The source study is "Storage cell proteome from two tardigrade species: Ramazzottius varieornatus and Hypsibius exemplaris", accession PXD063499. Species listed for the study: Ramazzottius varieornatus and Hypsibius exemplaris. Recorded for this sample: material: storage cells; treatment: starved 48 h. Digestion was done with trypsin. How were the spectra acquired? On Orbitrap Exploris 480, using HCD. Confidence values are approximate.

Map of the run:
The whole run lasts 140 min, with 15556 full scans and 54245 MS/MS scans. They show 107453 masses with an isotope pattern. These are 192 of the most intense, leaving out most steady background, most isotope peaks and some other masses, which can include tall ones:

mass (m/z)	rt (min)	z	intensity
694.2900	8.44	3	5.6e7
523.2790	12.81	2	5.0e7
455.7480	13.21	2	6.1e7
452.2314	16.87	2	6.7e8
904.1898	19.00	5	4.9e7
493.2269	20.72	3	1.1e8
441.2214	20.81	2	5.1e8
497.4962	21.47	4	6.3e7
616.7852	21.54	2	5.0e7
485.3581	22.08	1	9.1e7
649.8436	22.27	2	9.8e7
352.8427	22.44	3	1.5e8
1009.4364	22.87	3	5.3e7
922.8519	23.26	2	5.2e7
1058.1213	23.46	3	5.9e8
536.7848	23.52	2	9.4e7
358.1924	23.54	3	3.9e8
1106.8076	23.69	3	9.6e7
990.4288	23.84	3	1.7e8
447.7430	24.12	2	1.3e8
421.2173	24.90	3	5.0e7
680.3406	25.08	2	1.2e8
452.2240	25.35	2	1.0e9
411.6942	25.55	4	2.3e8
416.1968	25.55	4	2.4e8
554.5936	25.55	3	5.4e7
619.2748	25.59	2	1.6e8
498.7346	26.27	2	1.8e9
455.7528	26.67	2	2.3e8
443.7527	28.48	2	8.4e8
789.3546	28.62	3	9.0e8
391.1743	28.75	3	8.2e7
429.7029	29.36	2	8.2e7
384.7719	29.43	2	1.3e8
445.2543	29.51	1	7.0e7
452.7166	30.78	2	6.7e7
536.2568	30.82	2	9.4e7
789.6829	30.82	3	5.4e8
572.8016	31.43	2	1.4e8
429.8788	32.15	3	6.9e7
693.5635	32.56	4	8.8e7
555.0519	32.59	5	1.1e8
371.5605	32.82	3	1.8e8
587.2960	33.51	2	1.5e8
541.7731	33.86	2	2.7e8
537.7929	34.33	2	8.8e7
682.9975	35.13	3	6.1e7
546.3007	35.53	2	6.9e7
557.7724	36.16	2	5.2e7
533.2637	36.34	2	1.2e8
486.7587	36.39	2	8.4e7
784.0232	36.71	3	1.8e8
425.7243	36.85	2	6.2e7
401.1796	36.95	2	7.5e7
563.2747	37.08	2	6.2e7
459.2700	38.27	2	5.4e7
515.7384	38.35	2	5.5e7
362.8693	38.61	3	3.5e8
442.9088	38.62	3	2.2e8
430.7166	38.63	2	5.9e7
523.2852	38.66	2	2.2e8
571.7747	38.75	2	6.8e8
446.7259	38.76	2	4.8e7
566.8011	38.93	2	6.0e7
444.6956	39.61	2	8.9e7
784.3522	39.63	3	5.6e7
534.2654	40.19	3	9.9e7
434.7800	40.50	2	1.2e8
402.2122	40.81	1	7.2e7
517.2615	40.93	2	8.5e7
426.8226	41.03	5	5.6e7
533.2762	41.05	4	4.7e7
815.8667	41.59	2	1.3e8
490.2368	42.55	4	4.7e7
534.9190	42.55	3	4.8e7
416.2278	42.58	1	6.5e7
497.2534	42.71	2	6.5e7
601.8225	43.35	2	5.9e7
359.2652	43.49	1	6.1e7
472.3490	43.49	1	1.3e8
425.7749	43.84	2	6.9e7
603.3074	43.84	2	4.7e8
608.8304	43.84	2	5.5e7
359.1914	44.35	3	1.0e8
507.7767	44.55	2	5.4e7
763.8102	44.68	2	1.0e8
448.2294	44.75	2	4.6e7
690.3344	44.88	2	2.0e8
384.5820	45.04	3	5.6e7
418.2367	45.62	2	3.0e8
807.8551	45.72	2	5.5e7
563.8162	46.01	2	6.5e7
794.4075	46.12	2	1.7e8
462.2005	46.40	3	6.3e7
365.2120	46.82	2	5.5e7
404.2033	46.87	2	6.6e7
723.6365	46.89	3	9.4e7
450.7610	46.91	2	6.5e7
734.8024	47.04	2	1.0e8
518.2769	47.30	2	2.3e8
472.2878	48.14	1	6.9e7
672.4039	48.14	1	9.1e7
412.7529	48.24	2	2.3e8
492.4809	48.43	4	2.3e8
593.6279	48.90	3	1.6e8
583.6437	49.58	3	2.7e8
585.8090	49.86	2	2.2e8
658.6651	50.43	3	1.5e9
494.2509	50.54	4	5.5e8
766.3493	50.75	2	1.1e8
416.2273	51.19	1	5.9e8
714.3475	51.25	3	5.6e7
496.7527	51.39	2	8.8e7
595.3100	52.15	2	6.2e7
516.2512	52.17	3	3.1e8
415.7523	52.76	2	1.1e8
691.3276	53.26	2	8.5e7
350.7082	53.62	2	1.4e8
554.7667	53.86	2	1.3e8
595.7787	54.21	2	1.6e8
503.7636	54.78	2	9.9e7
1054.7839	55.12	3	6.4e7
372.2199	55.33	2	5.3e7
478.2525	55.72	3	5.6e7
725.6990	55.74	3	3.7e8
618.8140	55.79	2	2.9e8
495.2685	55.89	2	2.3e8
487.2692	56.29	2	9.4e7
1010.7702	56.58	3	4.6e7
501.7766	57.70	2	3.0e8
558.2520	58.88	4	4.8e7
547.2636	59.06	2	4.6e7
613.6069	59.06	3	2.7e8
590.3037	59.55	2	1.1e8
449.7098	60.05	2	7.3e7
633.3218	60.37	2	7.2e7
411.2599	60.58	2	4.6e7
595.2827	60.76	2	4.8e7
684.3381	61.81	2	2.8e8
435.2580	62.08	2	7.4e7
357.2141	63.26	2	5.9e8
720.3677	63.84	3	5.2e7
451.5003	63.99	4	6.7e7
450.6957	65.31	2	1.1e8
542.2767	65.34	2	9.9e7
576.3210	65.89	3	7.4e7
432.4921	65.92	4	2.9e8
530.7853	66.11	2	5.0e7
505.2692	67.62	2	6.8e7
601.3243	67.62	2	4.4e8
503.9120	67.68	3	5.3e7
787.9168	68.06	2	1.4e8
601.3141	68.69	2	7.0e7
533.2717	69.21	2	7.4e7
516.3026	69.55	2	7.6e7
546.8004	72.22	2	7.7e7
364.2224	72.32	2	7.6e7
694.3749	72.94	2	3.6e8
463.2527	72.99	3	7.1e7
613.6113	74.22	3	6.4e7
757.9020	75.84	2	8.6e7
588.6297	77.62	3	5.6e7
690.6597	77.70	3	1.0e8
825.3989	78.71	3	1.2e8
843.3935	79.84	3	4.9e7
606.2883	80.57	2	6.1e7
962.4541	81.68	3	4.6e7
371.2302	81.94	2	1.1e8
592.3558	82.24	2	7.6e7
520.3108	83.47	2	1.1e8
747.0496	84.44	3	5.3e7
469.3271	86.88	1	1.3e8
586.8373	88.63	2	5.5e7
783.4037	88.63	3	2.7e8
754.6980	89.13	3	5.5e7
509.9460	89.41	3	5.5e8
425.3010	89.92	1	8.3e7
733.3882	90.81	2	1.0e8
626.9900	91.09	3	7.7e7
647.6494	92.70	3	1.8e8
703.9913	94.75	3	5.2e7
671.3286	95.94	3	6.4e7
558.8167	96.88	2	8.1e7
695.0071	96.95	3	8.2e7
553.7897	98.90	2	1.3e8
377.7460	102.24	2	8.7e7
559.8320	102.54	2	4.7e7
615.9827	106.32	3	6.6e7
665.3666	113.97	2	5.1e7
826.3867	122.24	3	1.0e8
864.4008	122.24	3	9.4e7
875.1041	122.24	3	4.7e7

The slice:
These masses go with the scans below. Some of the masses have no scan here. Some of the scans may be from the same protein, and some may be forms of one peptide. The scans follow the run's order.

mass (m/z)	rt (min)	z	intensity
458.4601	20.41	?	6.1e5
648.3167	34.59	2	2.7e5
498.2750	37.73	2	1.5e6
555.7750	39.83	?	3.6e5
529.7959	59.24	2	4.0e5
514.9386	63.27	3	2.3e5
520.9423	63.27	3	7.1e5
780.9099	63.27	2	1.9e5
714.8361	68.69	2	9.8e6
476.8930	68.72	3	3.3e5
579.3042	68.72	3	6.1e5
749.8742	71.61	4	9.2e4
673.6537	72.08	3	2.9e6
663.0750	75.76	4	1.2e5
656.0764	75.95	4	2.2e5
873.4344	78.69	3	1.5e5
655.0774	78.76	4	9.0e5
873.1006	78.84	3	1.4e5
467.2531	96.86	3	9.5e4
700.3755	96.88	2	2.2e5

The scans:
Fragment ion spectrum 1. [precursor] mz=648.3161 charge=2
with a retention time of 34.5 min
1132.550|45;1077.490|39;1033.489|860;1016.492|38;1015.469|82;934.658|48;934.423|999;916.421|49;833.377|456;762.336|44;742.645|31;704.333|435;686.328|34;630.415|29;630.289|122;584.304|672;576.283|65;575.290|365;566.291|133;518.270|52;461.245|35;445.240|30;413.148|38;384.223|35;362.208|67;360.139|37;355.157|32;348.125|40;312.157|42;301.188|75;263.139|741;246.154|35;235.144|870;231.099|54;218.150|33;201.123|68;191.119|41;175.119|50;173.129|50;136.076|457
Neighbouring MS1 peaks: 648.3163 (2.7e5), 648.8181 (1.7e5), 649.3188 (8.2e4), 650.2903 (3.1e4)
What each peak is: 175.119 y1, 246.154 y2, 461.245 y4, 518.270 y5, 575.290 y6, 704.333 y7, 833.377 y8, 934.423 y9, 1033.489 y10, 1132.550 y11, 263.139 b2, 362.208 b3, 686.328 y7-H2O, 916.421 y9-H2O, 1015.469 y10-H2O, 445.240 b4-H2O, 235.144 a2, 173.129 internal VT-CO, 201.123 internal VT, 231.099 internal TE, 360.139 internal TEE, 136.076 imm Y
Hits:
- YVVTEEGGSQAR (very high, 99%)

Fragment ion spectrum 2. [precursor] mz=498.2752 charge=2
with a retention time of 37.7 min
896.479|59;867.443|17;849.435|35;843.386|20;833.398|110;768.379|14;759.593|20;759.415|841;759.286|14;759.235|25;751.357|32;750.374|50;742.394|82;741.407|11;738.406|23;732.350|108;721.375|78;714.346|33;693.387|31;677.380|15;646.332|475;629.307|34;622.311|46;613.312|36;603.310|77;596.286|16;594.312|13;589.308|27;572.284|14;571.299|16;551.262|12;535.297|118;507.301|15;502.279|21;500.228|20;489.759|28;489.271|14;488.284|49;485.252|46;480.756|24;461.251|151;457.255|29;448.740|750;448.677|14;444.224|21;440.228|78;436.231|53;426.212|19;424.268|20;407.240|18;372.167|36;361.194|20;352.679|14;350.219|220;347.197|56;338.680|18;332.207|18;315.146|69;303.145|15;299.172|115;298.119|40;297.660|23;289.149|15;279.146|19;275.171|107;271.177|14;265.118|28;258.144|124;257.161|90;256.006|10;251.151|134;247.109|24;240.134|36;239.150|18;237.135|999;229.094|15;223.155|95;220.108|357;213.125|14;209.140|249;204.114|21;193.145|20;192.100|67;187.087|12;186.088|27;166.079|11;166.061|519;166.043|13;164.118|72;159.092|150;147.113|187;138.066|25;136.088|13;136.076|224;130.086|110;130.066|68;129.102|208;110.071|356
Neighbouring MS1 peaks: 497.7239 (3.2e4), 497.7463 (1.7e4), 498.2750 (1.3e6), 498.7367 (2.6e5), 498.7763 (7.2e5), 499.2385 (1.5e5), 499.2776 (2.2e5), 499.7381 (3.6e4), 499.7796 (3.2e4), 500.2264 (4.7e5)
What each peak is: 147.113 y1, 275.171 y2, 461.251 y3, 589.308 y4, 646.332 y5, 759.415 y6, 896.479 y7, 448.740 y7^2, 237.135 b2, 350.219 b3, 407.240 b4, 535.297 b5, 721.375 b6, 361.194 b6^2, 849.435 b7, 129.102 y1-H2O, 130.086 y1-NH3, 257.161 y2-H2O, 258.144 y2-NH3, 444.224 y3-NH3, 571.299 y4-H2O, 572.284 y4-NH3, 629.307 y5-NH3, 742.394 y6-NH3, 440.228 y7-NH3^2, 332.207 b3-H2O, 352.679 b6-NH3^2, 209.140 a2, 507.301 a5, 693.387 a6, 489.271 prec-H2O^2, 489.759 prec-NH3^2, 186.088 internal GQ, 223.155 internal HL-CO, 251.151 internal HL, 299.172 internal LGQ, 315.146 internal QW, 372.167 internal GQW, 436.231 internal HLGQ, 485.252 internal LGQW, 500.228 internal GQWQ, 110.071 imm H, 159.092 imm W
Hits:
- VHLGQWQK (very high, 99%)
Another precursor seems to contribute: YTEDGGNLK/2 at m/z 498.74, with 265.118 b2, 488.284 y5, 603.310 y6, 732.350 y7, 833.398 y8

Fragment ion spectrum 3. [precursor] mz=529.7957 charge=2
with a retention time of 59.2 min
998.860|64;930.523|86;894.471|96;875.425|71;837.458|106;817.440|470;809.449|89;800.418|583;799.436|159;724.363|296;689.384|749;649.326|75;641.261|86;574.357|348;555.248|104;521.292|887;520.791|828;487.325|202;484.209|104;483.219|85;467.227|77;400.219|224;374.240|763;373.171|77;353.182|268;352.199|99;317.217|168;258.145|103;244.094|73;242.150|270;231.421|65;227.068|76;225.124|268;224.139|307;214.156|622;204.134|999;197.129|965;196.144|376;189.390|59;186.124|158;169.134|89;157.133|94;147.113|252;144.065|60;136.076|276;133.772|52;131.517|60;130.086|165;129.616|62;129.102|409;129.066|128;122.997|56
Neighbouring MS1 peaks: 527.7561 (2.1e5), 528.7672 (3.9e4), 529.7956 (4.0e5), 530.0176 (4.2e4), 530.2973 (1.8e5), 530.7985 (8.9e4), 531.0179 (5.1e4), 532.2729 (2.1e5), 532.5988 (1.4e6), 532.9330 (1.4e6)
What each peak is: 147.113 y1, 204.134 y2, 317.217 y3, 374.240 y4, 487.325 y5, 574.357 y6, 689.384 y7, 817.440 y8, 930.523 y9, 242.150 b2, 129.102 y1-H2O, 130.086 y1-NH3, 186.124 y2-H2O, 799.436 y8-H2O, 800.418 y8-NH3, 400.219 y8-H2O^2, 224.139 b2-H2O, 225.124 b2-NH3, 352.199 b3-H2O, 353.182 b3-NH3, 467.227 b4-H2O, 724.363 b7-H2O, 894.471 b9-H2O, 214.156 a2, 520.791 prec-H2O^2, 244.094 internal QD, 258.145 internal SLG, 373.171 internal DSLG, 521.292 prec-H2O^2+i
Hits:
- QLQDSLGLGK (very high, 99%)

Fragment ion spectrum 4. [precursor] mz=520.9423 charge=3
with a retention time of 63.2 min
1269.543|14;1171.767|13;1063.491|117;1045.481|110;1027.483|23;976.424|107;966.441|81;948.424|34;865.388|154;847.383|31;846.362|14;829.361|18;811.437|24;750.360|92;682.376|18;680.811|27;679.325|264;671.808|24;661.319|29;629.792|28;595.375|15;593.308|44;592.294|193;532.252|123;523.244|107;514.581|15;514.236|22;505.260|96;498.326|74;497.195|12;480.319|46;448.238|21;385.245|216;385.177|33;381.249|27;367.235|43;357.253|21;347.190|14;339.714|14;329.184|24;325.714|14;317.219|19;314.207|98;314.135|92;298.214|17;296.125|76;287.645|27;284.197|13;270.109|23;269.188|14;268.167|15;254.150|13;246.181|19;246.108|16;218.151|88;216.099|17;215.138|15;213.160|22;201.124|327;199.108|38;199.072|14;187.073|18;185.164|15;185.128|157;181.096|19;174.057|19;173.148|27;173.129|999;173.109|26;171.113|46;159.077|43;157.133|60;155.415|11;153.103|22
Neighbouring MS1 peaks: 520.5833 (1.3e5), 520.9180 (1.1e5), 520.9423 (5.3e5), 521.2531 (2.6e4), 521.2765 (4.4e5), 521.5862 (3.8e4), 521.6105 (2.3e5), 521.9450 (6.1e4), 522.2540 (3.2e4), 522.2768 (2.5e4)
What each peak is: 218.151 y2, 347.190 y3, 448.238 y4, 505.260 y5, 592.294 y6, 679.325 y7, 750.360 y8, 865.388 y9, 966.441 y10, 1063.491 y11, 532.252 y11^2, 201.124 b2, 314.207 b3, 385.245 b4, 498.326 b5, 595.375 b6, 329.184 y3-H2O, 287.645 y6-H2O^2, 661.319 y7-H2O, 847.383 y9-H2O, 948.424 y10-H2O, 1045.481 y11-H2O, 523.244 y11-H2O^2, 367.235 b4-H2O, 480.319 b5-H2O, 173.129 a2, 157.133 internal IA-CO, 159.077 internal AS, 171.113 internal PT-CO, 181.096 internal PT-H2O, 185.128 internal IA, 185.164 internal VI-CO, 187.073 internal DA, 199.108 internal PT, 213.160 internal VI, 246.108 internal ASS, 284.197 internal VIA, 296.125 internal PTD-H2O, 298.214 internal IAI, 314.135 internal PTD
Hits:
- TVIAIPTDASSGTEAK (very high, 99%)

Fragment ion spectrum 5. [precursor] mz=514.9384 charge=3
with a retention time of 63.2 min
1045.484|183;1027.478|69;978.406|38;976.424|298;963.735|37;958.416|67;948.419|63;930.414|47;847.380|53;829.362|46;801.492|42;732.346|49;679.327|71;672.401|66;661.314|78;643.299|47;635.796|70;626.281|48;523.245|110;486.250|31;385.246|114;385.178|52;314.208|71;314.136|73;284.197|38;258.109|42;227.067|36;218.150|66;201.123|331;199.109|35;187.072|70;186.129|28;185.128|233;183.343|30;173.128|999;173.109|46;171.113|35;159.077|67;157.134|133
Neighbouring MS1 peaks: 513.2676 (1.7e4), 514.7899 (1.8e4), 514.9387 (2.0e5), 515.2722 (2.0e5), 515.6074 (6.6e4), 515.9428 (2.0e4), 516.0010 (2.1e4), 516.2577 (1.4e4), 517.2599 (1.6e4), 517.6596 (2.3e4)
What each peak is: 218.150 y2, 661.314 y7, 732.346 y8, 847.380 y9, 948.419 y10, 1045.484 y11, 523.245 y11^2, 201.123 b2, 314.208 b3, 385.246 b4, 643.299 y7-H2O, 829.362 y9-H2O, 930.414 y10-H2O, 1027.478 y11-H2O, 173.128 a2, 157.134 internal IA-CO, 159.077 internal AS, 171.113 internal PT-CO, 185.128 internal IA, 187.072 internal DA, 199.109 internal PT, 284.197 internal VIA, 314.136 internal PTD
Hits:
- TVIAIPTDASSGT[Dehydrated]EAK (very low, 30%)
- TVIAIPTDASSGTE[Dehydrated]AK (very low, 15%)
- TVIAIPTDAS[Dehydrated]SGTEAK (very low, 15%)
- TVIAIPTDASS[Dehydrated]GTEAK (very low, 15%)
Too few site-determining ions to place the modification firmly.

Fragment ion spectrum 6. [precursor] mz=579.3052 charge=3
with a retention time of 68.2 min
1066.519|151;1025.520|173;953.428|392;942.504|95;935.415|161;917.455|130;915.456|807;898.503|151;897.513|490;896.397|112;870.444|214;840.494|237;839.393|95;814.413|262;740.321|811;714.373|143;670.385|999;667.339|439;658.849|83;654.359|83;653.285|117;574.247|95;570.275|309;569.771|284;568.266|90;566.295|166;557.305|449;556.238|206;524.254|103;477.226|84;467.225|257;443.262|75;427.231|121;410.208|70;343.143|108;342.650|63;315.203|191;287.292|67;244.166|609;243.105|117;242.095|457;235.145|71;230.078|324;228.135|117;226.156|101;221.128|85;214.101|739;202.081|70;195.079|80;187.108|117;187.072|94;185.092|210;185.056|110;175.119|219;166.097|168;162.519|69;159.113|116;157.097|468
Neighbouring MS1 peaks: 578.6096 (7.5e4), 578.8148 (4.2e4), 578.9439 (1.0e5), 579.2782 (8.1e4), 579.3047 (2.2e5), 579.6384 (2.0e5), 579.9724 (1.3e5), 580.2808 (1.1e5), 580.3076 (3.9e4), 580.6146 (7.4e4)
What each peak is: 244.166 y2, 315.203 y3, 443.262 y4, 557.305 y5, 670.385 y6, 840.494 y8, 897.513 y9, 185.092 b2, 410.208 b5, 467.225 b6, 568.266 b7, 740.321 b9, 839.393 b10, 953.428 b12, 1066.519 b13, 226.156 y2-H2O, 935.415 b12-H2O, 157.097 a2, 228.135 internal LN, 427.231 internal LNQA
Hits:
- SPPAGGTGDVGGILNQAPK (very high, 99%)

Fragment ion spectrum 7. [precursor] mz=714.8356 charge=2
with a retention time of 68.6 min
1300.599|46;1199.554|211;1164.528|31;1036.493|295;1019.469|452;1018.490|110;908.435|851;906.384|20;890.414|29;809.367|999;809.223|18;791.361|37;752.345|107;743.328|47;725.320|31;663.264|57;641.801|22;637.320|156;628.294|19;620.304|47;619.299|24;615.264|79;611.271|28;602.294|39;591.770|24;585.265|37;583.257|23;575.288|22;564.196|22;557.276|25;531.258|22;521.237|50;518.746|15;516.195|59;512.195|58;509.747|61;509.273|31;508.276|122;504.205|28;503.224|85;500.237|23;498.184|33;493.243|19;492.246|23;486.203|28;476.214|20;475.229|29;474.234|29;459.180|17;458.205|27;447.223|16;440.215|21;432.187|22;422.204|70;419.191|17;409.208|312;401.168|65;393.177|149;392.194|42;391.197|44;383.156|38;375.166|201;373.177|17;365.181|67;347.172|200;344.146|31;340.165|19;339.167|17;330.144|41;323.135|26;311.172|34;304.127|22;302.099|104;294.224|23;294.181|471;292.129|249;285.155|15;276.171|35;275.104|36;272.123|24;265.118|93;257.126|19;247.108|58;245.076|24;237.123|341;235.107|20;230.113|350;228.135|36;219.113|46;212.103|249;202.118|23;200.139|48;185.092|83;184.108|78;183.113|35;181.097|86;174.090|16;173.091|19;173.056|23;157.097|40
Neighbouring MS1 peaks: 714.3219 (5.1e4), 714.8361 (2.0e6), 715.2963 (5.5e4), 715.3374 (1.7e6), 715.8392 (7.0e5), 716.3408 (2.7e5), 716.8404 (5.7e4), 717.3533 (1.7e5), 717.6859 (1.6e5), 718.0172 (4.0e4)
What each peak is: 294.181 y2, 409.208 y3, 508.276 y4, 637.320 y5, 752.345 y6, 809.367 y7, 908.435 y8, 1036.493 y9, 518.746 y9^2, 1199.554 y10, 1300.599 y11, 230.113 b3, 393.177 b4, 521.237 b5, 620.304 b6, 276.171 y2-H2O, 391.197 y3-H2O, 791.361 y7-H2O, 1018.490 y9-H2O, 1019.469 y9-NH3, 509.747 y9-H2O^2, 591.770 y10-NH3^2, 641.801 y11-H2O^2, 212.103 b3-H2O, 375.166 b4-H2O, 503.224 b5-H2O, 504.205 b5-NH3, 602.294 b6-H2O, 202.118 a3, 365.181 a4, 493.243 a5, 157.097 internal VG, 173.056 internal GD, 173.091 internal AT, 200.139 internal QV-CO, 228.135 internal QV, 237.123 internal TY-CO, 245.076 internal DE, 247.108 internal TY-H2O, 265.118 internal TY, 272.123 internal VGD, 285.155 internal QVG, 292.129 internal YQ, 302.099 internal GDE, 344.146 internal DEV, 401.168 internal VGDE, 492.246 internal TYQV
Hits:
- GATYQVGDEVDFK (very high, 99%)

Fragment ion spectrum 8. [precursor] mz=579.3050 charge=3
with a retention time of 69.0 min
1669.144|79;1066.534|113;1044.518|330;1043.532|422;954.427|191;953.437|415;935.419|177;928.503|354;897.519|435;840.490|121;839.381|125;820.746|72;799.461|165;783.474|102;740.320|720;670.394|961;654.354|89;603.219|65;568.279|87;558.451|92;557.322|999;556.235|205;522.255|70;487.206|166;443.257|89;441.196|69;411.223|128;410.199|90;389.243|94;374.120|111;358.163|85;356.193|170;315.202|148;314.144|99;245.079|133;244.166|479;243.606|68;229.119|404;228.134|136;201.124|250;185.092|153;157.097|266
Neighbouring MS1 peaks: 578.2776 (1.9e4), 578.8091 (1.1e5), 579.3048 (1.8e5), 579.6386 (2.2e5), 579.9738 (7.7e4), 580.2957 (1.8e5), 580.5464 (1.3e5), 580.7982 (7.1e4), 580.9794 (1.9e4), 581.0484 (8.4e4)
Same precursor as scan 6. Recurring here: scan 6's b12, b13, y2, y3, y4, y6, y8 and y9.
What each peak is: 244.166 y2, 315.202 y3, 443.257 y4, 670.394 y6, 783.474 y7, 840.490 y8, 897.519 y9, 185.092 b2, 410.199 b5, 568.279 b7, 740.320 b9, 839.381 b10, 953.437 b12, 1066.534 b13, 935.419 b12-H2O, 157.097 a2, 228.134 internal LN, 314.144 internal NQA, 356.193 internal LNQ
Hits:
- SPPAGGTGDVGGILNQAPK (very high, 99%)

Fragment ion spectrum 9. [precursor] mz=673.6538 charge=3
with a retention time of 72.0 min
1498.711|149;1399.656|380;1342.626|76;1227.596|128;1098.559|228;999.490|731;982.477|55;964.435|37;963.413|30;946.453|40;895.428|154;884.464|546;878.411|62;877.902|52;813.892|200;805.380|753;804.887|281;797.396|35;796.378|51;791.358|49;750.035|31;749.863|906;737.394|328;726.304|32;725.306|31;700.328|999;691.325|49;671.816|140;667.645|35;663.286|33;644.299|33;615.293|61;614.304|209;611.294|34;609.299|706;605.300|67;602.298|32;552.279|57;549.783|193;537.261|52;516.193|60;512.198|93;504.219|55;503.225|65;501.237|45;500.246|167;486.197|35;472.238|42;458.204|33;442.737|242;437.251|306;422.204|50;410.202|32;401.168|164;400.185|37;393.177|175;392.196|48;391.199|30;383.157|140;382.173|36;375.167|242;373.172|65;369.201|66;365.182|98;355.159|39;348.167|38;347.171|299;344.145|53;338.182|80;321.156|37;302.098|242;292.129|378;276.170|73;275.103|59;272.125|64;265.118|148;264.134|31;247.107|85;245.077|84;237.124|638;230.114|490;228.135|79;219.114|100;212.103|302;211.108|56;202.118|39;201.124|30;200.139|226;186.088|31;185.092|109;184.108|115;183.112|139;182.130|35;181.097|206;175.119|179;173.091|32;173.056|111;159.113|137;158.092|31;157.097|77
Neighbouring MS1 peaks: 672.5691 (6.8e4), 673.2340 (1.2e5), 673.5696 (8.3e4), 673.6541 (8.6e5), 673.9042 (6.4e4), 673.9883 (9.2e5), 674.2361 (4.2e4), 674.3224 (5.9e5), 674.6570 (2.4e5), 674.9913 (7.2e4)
Compared with scan 7, this peptide measures about 590.28 Da heavier. Shared peaks include that scan's b3 and b4. Moved by the same mass: that scan's y2 to 884.464 (y7 here), y3 to 999.490 (y8 here), y4 to 1098.559 (y9 here), y5 to 1227.596 (y10 here), y6 to 1342.626 (y11 here).
What each peak is: 175.119 y1, 338.182 y2, 437.251 y3, 552.279 y4, 609.299 y5, 737.394 y6, 369.201 y6^2, 884.464 y7, 442.737 y7^2, 999.490 y8, 500.246 y8^2, 1098.559 y9, 549.783 y9^2, 1227.596 y10, 614.304 y10^2, 1342.626 y11, 671.816 y11^2, 1399.656 y12, 700.328 y12^2, 1498.711 y13, 749.863 y13^2, 813.892 y14^2, 895.428 y15^2, 230.114 b3, 393.177 b4, 158.092 y1-NH3, 321.156 y2-NH3, 605.300 y10-H2O^2, 691.325 y12-H2O^2, 804.887 y14-H2O^2, 805.380 y14-NH3^2, 212.103 b3-H2O, 375.167 b4-H2O, 503.225 b5-H2O, 602.298 b6-H2O, 202.118 a3, 365.182 a4, 667.645 prec-H2O^3, 157.097 internal VG, 173.056 internal GD, 173.091 internal AT, 200.139 internal QV-CO, 228.135 internal QV, 237.124 internal TY-CO, 245.077 internal DE, 247.107 internal TY-H2O, 264.134 internal YQ-CO, 265.118 internal TY, 272.125 internal VGD, 276.170 internal FK, 292.129 internal YQ, 302.098 internal GDE, 344.145 internal DEV, 391.199 internal YQV, 400.185 internal QVGD, 401.168 internal VGDE
Hits:
- GATYQVGDEVDFKGDVYR (very high, 99%)

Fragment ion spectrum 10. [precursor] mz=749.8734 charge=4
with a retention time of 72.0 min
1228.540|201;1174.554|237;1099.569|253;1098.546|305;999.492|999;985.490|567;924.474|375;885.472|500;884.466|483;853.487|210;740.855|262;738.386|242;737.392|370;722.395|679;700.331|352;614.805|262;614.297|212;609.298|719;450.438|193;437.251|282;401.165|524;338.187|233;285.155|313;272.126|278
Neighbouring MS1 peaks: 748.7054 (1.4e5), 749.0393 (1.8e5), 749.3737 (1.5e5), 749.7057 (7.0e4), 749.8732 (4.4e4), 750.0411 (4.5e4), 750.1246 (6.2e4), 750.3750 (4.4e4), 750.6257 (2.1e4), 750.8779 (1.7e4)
What each peak is: 338.187 y2, 437.251 y3, 609.298 y5, 737.392 y6, 884.466 y7, 999.492 y8, 1098.546 y9, 614.297 y10^2, 700.331 y12^2, 740.855 y13-H2O^2, 272.126 internal VGD, 285.155 internal QVG, 401.165 internal VGDE, 885.472 y7+i
Hits:
- VHLGQWQKGATYQVGDEVDFKGDVYR as its M+1 isotope (high, 90%)

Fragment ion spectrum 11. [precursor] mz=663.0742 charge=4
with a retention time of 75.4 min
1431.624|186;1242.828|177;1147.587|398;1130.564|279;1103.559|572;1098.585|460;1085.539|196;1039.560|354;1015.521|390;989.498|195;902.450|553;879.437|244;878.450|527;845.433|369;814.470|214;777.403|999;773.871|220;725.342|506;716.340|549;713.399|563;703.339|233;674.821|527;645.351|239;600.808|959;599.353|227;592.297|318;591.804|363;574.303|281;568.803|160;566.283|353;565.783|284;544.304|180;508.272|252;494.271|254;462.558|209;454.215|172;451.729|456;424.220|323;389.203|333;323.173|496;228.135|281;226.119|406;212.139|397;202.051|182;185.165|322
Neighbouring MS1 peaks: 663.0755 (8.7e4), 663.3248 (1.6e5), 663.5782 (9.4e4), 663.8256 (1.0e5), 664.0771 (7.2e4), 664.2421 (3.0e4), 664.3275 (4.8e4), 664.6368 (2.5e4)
What each peak is: 777.403 y6, 389.203 y6^2, 878.450 y7, 1103.559 y9, 600.808 y10^2, 544.304 b5, 645.351 b6, 323.173 b6^2, 845.433 b8, 902.450 b9, 451.729 b9^2, 1015.521 b10, 508.272 b10^2, 1130.564 b11, 565.783 b11^2, 674.821 b12^2, 725.342 b13^2, 773.871 b14^2, 713.399 y6-CH4SO, 1039.560 y9-CH4SO, 1085.539 y9-H2O, 591.804 y10-H2O^2, 592.297 y10-NH3^2, 716.340 b13-H2O^2, 226.119 internal PQ, 424.220 internal TPPQ, 566.283 b11^2+i
Hits:
- AVVHHTAEGIDW[Dioxidation]TPPQTPSM[Oxidation]WIK (moderate, 75%)
- AVVHHTAEGIDW[Dioxidation]TPPQTPSMW[Oxidation]IK (very low, 15%)
Too few site-determining ions to place the modification firmly.

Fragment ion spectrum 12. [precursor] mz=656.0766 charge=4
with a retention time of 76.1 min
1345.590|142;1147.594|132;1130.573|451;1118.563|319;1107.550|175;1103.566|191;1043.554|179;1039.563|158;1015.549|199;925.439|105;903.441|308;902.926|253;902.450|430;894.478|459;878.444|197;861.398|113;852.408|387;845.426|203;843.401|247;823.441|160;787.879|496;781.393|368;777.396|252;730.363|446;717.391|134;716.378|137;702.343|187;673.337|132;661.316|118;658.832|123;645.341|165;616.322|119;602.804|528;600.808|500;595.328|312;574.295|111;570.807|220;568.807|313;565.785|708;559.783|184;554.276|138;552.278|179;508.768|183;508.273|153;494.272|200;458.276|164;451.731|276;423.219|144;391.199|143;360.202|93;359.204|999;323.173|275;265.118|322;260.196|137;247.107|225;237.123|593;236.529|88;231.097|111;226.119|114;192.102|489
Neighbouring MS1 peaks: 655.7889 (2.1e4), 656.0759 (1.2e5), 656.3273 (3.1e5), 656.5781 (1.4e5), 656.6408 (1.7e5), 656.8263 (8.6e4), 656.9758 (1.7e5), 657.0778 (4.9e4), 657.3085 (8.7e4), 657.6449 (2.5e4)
What each peak is: 260.196 y2, 781.393 y6, 391.199 y6^2, 1107.550 y9, 554.276 y9^2, 602.804 y10^2, 645.341 b6, 323.173 b6^2, 716.378 b7, 845.426 b8, 423.219 b8^2, 902.450 b9, 451.731 b9^2, 1015.549 b10, 508.273 b10^2, 1130.573 b11, 565.785 b11^2, 658.832 b12^2, 717.391 y6-CH4SO, 1043.554 y9-CH4SO, 570.807 y10-CH4SO^2
Hits:
- AVVHHTAEGIDWTPPQTPSM[Oxidation]W[Trp->Kynurenin]IK (moderate, 75%)
- AVVHHTAEGIDW[Trp->Kynurenin]TPPQTPSM[Oxidation]WIK (very low, 5%)
Too few site-determining ions to place the modification firmly.

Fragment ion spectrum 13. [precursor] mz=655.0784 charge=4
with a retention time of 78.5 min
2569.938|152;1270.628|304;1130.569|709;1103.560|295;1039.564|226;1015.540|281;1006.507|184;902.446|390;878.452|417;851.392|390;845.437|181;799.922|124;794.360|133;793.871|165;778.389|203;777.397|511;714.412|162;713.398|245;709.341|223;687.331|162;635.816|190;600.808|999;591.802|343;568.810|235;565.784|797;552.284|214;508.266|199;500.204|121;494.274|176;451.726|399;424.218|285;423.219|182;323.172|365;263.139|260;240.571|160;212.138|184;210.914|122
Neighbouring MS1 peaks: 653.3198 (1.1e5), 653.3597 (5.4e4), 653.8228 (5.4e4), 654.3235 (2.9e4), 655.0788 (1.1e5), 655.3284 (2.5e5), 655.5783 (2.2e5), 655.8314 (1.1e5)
What each peak is: 777.397 y6, 878.452 y7, 1006.507 y8, 1103.560 y9, 552.284 y9^2, 600.808 y10^2, 323.172 b6^2, 845.437 b8, 423.219 b8^2, 902.446 b9, 451.726 b9^2, 1015.540 b10, 508.266 b10^2, 1130.569 b11, 565.784 b11^2, 709.341 b13^2, 713.398 y6-CH4SO, 1039.564 y9-CH4SO, 568.810 y10-CH4SO^2, 591.802 y10-H2O^2, 424.218 internal TPPQ
Hits:
- AVVHHTAEGIDWTPPQTPSM[Oxidation]WIK (high, 90%)

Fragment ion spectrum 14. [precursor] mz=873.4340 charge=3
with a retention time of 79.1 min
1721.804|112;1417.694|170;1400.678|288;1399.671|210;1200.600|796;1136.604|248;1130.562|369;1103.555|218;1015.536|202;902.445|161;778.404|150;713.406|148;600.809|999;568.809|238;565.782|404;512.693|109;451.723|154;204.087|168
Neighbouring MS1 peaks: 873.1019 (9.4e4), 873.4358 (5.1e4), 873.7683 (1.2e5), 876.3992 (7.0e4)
What each peak is: 1103.555 y9, 1200.600 y10, 600.809 y10^2, 902.445 b9, 451.723 b9^2, 1015.536 b10, 1130.562 b11, 565.782 b11^2, 1417.694 b13, 1136.604 y10-CH4SO, 568.809 y10-CH4SO^2, 1399.671 b13-H2O, 1400.678 b13-H2O+i
Hits:
- AVVHHTAEGIDWTPPQTPSM[Oxidation]WIK as its M+1 isotope (low, 45%)
- AVVHHTAEGIDWTPPQTPSMW[Oxidation]IK as its M+1 isotope (very low, 10%)
Too few site-determining ions to place the modification firmly.

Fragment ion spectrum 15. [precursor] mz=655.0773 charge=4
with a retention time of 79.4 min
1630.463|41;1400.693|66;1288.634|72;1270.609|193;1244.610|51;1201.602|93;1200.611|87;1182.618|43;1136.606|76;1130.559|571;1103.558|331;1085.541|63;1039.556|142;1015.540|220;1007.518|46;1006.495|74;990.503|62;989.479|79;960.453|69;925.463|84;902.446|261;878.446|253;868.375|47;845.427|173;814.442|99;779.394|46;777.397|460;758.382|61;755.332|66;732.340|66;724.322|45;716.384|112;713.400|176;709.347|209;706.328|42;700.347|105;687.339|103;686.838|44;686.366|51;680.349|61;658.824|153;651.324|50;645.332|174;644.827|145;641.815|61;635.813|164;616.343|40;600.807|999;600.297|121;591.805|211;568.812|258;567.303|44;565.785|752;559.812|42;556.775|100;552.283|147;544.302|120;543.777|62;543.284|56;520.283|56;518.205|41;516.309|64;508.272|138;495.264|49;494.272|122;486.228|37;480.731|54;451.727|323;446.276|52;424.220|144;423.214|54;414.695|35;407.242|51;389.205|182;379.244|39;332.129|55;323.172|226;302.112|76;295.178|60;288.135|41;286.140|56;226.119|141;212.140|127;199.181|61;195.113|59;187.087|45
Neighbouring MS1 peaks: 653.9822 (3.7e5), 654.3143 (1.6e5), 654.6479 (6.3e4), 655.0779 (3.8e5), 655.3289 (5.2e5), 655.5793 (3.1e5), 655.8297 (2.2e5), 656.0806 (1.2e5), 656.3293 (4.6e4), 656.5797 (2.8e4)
The same precursor as scan 13. Recurring here: scan 13's b11^2, b13^2, y6, y7, y8, y9, y9^2 and y10^2.
What each peak is: 446.276 y3, 680.349 y5, 777.397 y6, 389.205 y6^2, 878.446 y7, 1006.495 y8, 1103.558 y9, 552.283 y9^2, 1200.611 y10, 600.807 y10^2, 651.324 y11^2, 407.242 b4, 544.302 b5, 323.172 b6^2, 716.384 b7, 845.427 b8, 423.214 b8^2, 902.446 b9, 451.727 b9^2, 1015.540 b10, 508.272 b10^2, 1130.559 b11, 565.785 b11^2, 658.824 b12^2, 709.347 b13^2, 616.343 y5-CH4SO, 713.400 y6-CH4SO, 814.442 y7-CH4SO, 989.479 y8-NH3, 1039.556 y9-CH4SO, 1085.541 y9-H2O, 520.283 y9-CH4SO^2, 543.284 y9-H2O^2, 543.777 y9-NH3^2, 1136.606 y10-CH4SO, 1182.618 y10-H2O, 568.812 y10-CH4SO^2, 591.805 y10-H2O^2, 556.775 b11-H2O^2, 700.347 b13-H2O^2, 379.244 a4, 516.309 a5, 195.113 internal PP, 226.119 internal PQ, 286.140 internal GID, 288.135 internal WT, 302.112 internal DW, 332.129 internal PSM[Oxidation], 424.220 internal TPPQ, 518.205 internal PSM[Oxidation]W
Hits:
- AVVHHTAEGIDWTPPQTPSM[Oxidation]WIK (very high, 99%)

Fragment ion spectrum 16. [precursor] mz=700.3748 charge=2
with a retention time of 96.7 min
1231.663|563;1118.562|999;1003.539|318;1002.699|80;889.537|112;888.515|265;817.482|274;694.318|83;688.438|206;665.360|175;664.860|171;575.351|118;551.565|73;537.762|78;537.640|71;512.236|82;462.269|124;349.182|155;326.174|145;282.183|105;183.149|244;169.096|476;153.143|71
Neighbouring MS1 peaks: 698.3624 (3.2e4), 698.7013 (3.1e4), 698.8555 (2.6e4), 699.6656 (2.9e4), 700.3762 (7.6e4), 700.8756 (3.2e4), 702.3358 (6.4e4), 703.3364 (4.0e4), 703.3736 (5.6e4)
What each peak is: 349.182 y3, 462.269 y4, 575.351 y5, 688.438 y6, 817.482 y7, 888.515 y8, 1003.539 y9, 1118.562 y10, 1231.663 y11, 664.860 y12^2, 169.096 b2, 282.183 b3, 512.236 b5, 326.174 internal PID, 665.360 y12^2+i
Hits:
- APIDDAELILSSR (very high, 99%)

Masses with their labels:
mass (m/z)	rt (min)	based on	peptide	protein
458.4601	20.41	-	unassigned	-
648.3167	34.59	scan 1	YVVTEEGGSQAR	Protein transport protein SEC23 (A0A1D1VLD3)
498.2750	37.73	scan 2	VHLGQWQK	Chitin-binding type-3 domain-containing protein (A0A1D1VTF5)
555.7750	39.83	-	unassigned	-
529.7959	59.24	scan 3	QLQDSLGLGK	Protein transport protein SEC23 (A0A1D1VLD3)
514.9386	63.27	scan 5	TVIAIPTDASSGT[Dehydrated]EAK (only a guess)	Chitin-binding type-3 domain-containing protein (A0A1D1VTF5), if the peptide is right
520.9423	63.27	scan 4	TVIAIPTDASSGTEAK	Chitin-binding type-3 domain-containing protein (A0A1D1VTF5)
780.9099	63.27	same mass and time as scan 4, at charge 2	TVIAIPTDASSGTEAK	Chitin-binding type-3 domain-containing protein (A0A1D1VTF5)
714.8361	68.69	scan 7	GATYQVGDEVDFK	Chitin-binding type-3 domain-containing protein (A0A1D1VTF5)
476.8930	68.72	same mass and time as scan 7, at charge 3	GATYQVGDEVDFK	Chitin-binding type-3 domain-containing protein (A0A1D1VTF5)
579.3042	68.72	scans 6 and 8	SPPAGGTGDVGGILNQAPK	Chitin-binding type-3 domain-containing protein (A0A1D1VTF5)
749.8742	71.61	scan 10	VHLGQWQKGATYQVGDEVDFKGDVYR as its M+1 isotope	Chitin-binding type-3 domain-containing protein (A0A1D1VTF5)
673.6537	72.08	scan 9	GATYQVGDEVDFKGDVYR	Chitin-binding type-3 domain-containing protein (A0A1D1VTF5)
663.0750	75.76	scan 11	AVVHHTAEGIDW[Dioxidation]TPPQTPSM[Oxidation]WIK (site uncertain)	Chitin-binding type-3 domain-containing protein (A0A1D1VTF5)
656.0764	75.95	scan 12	AVVHHTAEGIDWTPPQTPSM[Oxidation]W[Trp->Kynurenin]IK (uncertain)	Chitin-binding type-3 domain-containing protein (A0A1D1VTF5), if the peptide is right
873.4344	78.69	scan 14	AVVHHTAEGIDWTPPQTPSM[Oxidation]WIK as its M+1 isotope (only a guess)	Chitin-binding type-3 domain-containing protein (A0A1D1VTF5), if the peptide is right
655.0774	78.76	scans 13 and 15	AVVHHTAEGIDWTPPQTPSM[Oxidation]WIK	Chitin-binding type-3 domain-containing protein (A0A1D1VTF5)
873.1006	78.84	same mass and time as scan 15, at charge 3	AVVHHTAEGIDWTPPQTPSM[Oxidation]WIK	Chitin-binding type-3 domain-containing protein (A0A1D1VTF5)
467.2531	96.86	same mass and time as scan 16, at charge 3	APIDDAELILSSR	Protein transport protein SEC23 (A0A1D1VLD3)
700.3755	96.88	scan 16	APIDDAELILSSR	Protein transport protein SEC23 (A0A1D1VLD3)

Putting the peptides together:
- Scans 1, 3 and 16: 3 peptides of Protein transport protein SEC23 (RvY_11379-1, A0A1D1VLD3). These scans cover residues 263-272, 762-774 and 780-791 of its 844 residues.
- Scans 2, 4, 6, 7, 8, 9, 10, 11, 13 and 15: 7 peptides of Chitin-binding type-3 domain-containing protein (RvY_12483-1, A0A1D1VTF5). These scans cover residues 20-38, 133-148 and 193-241 of its 245 residues. Scans 5, 12 and 14 may belong here too.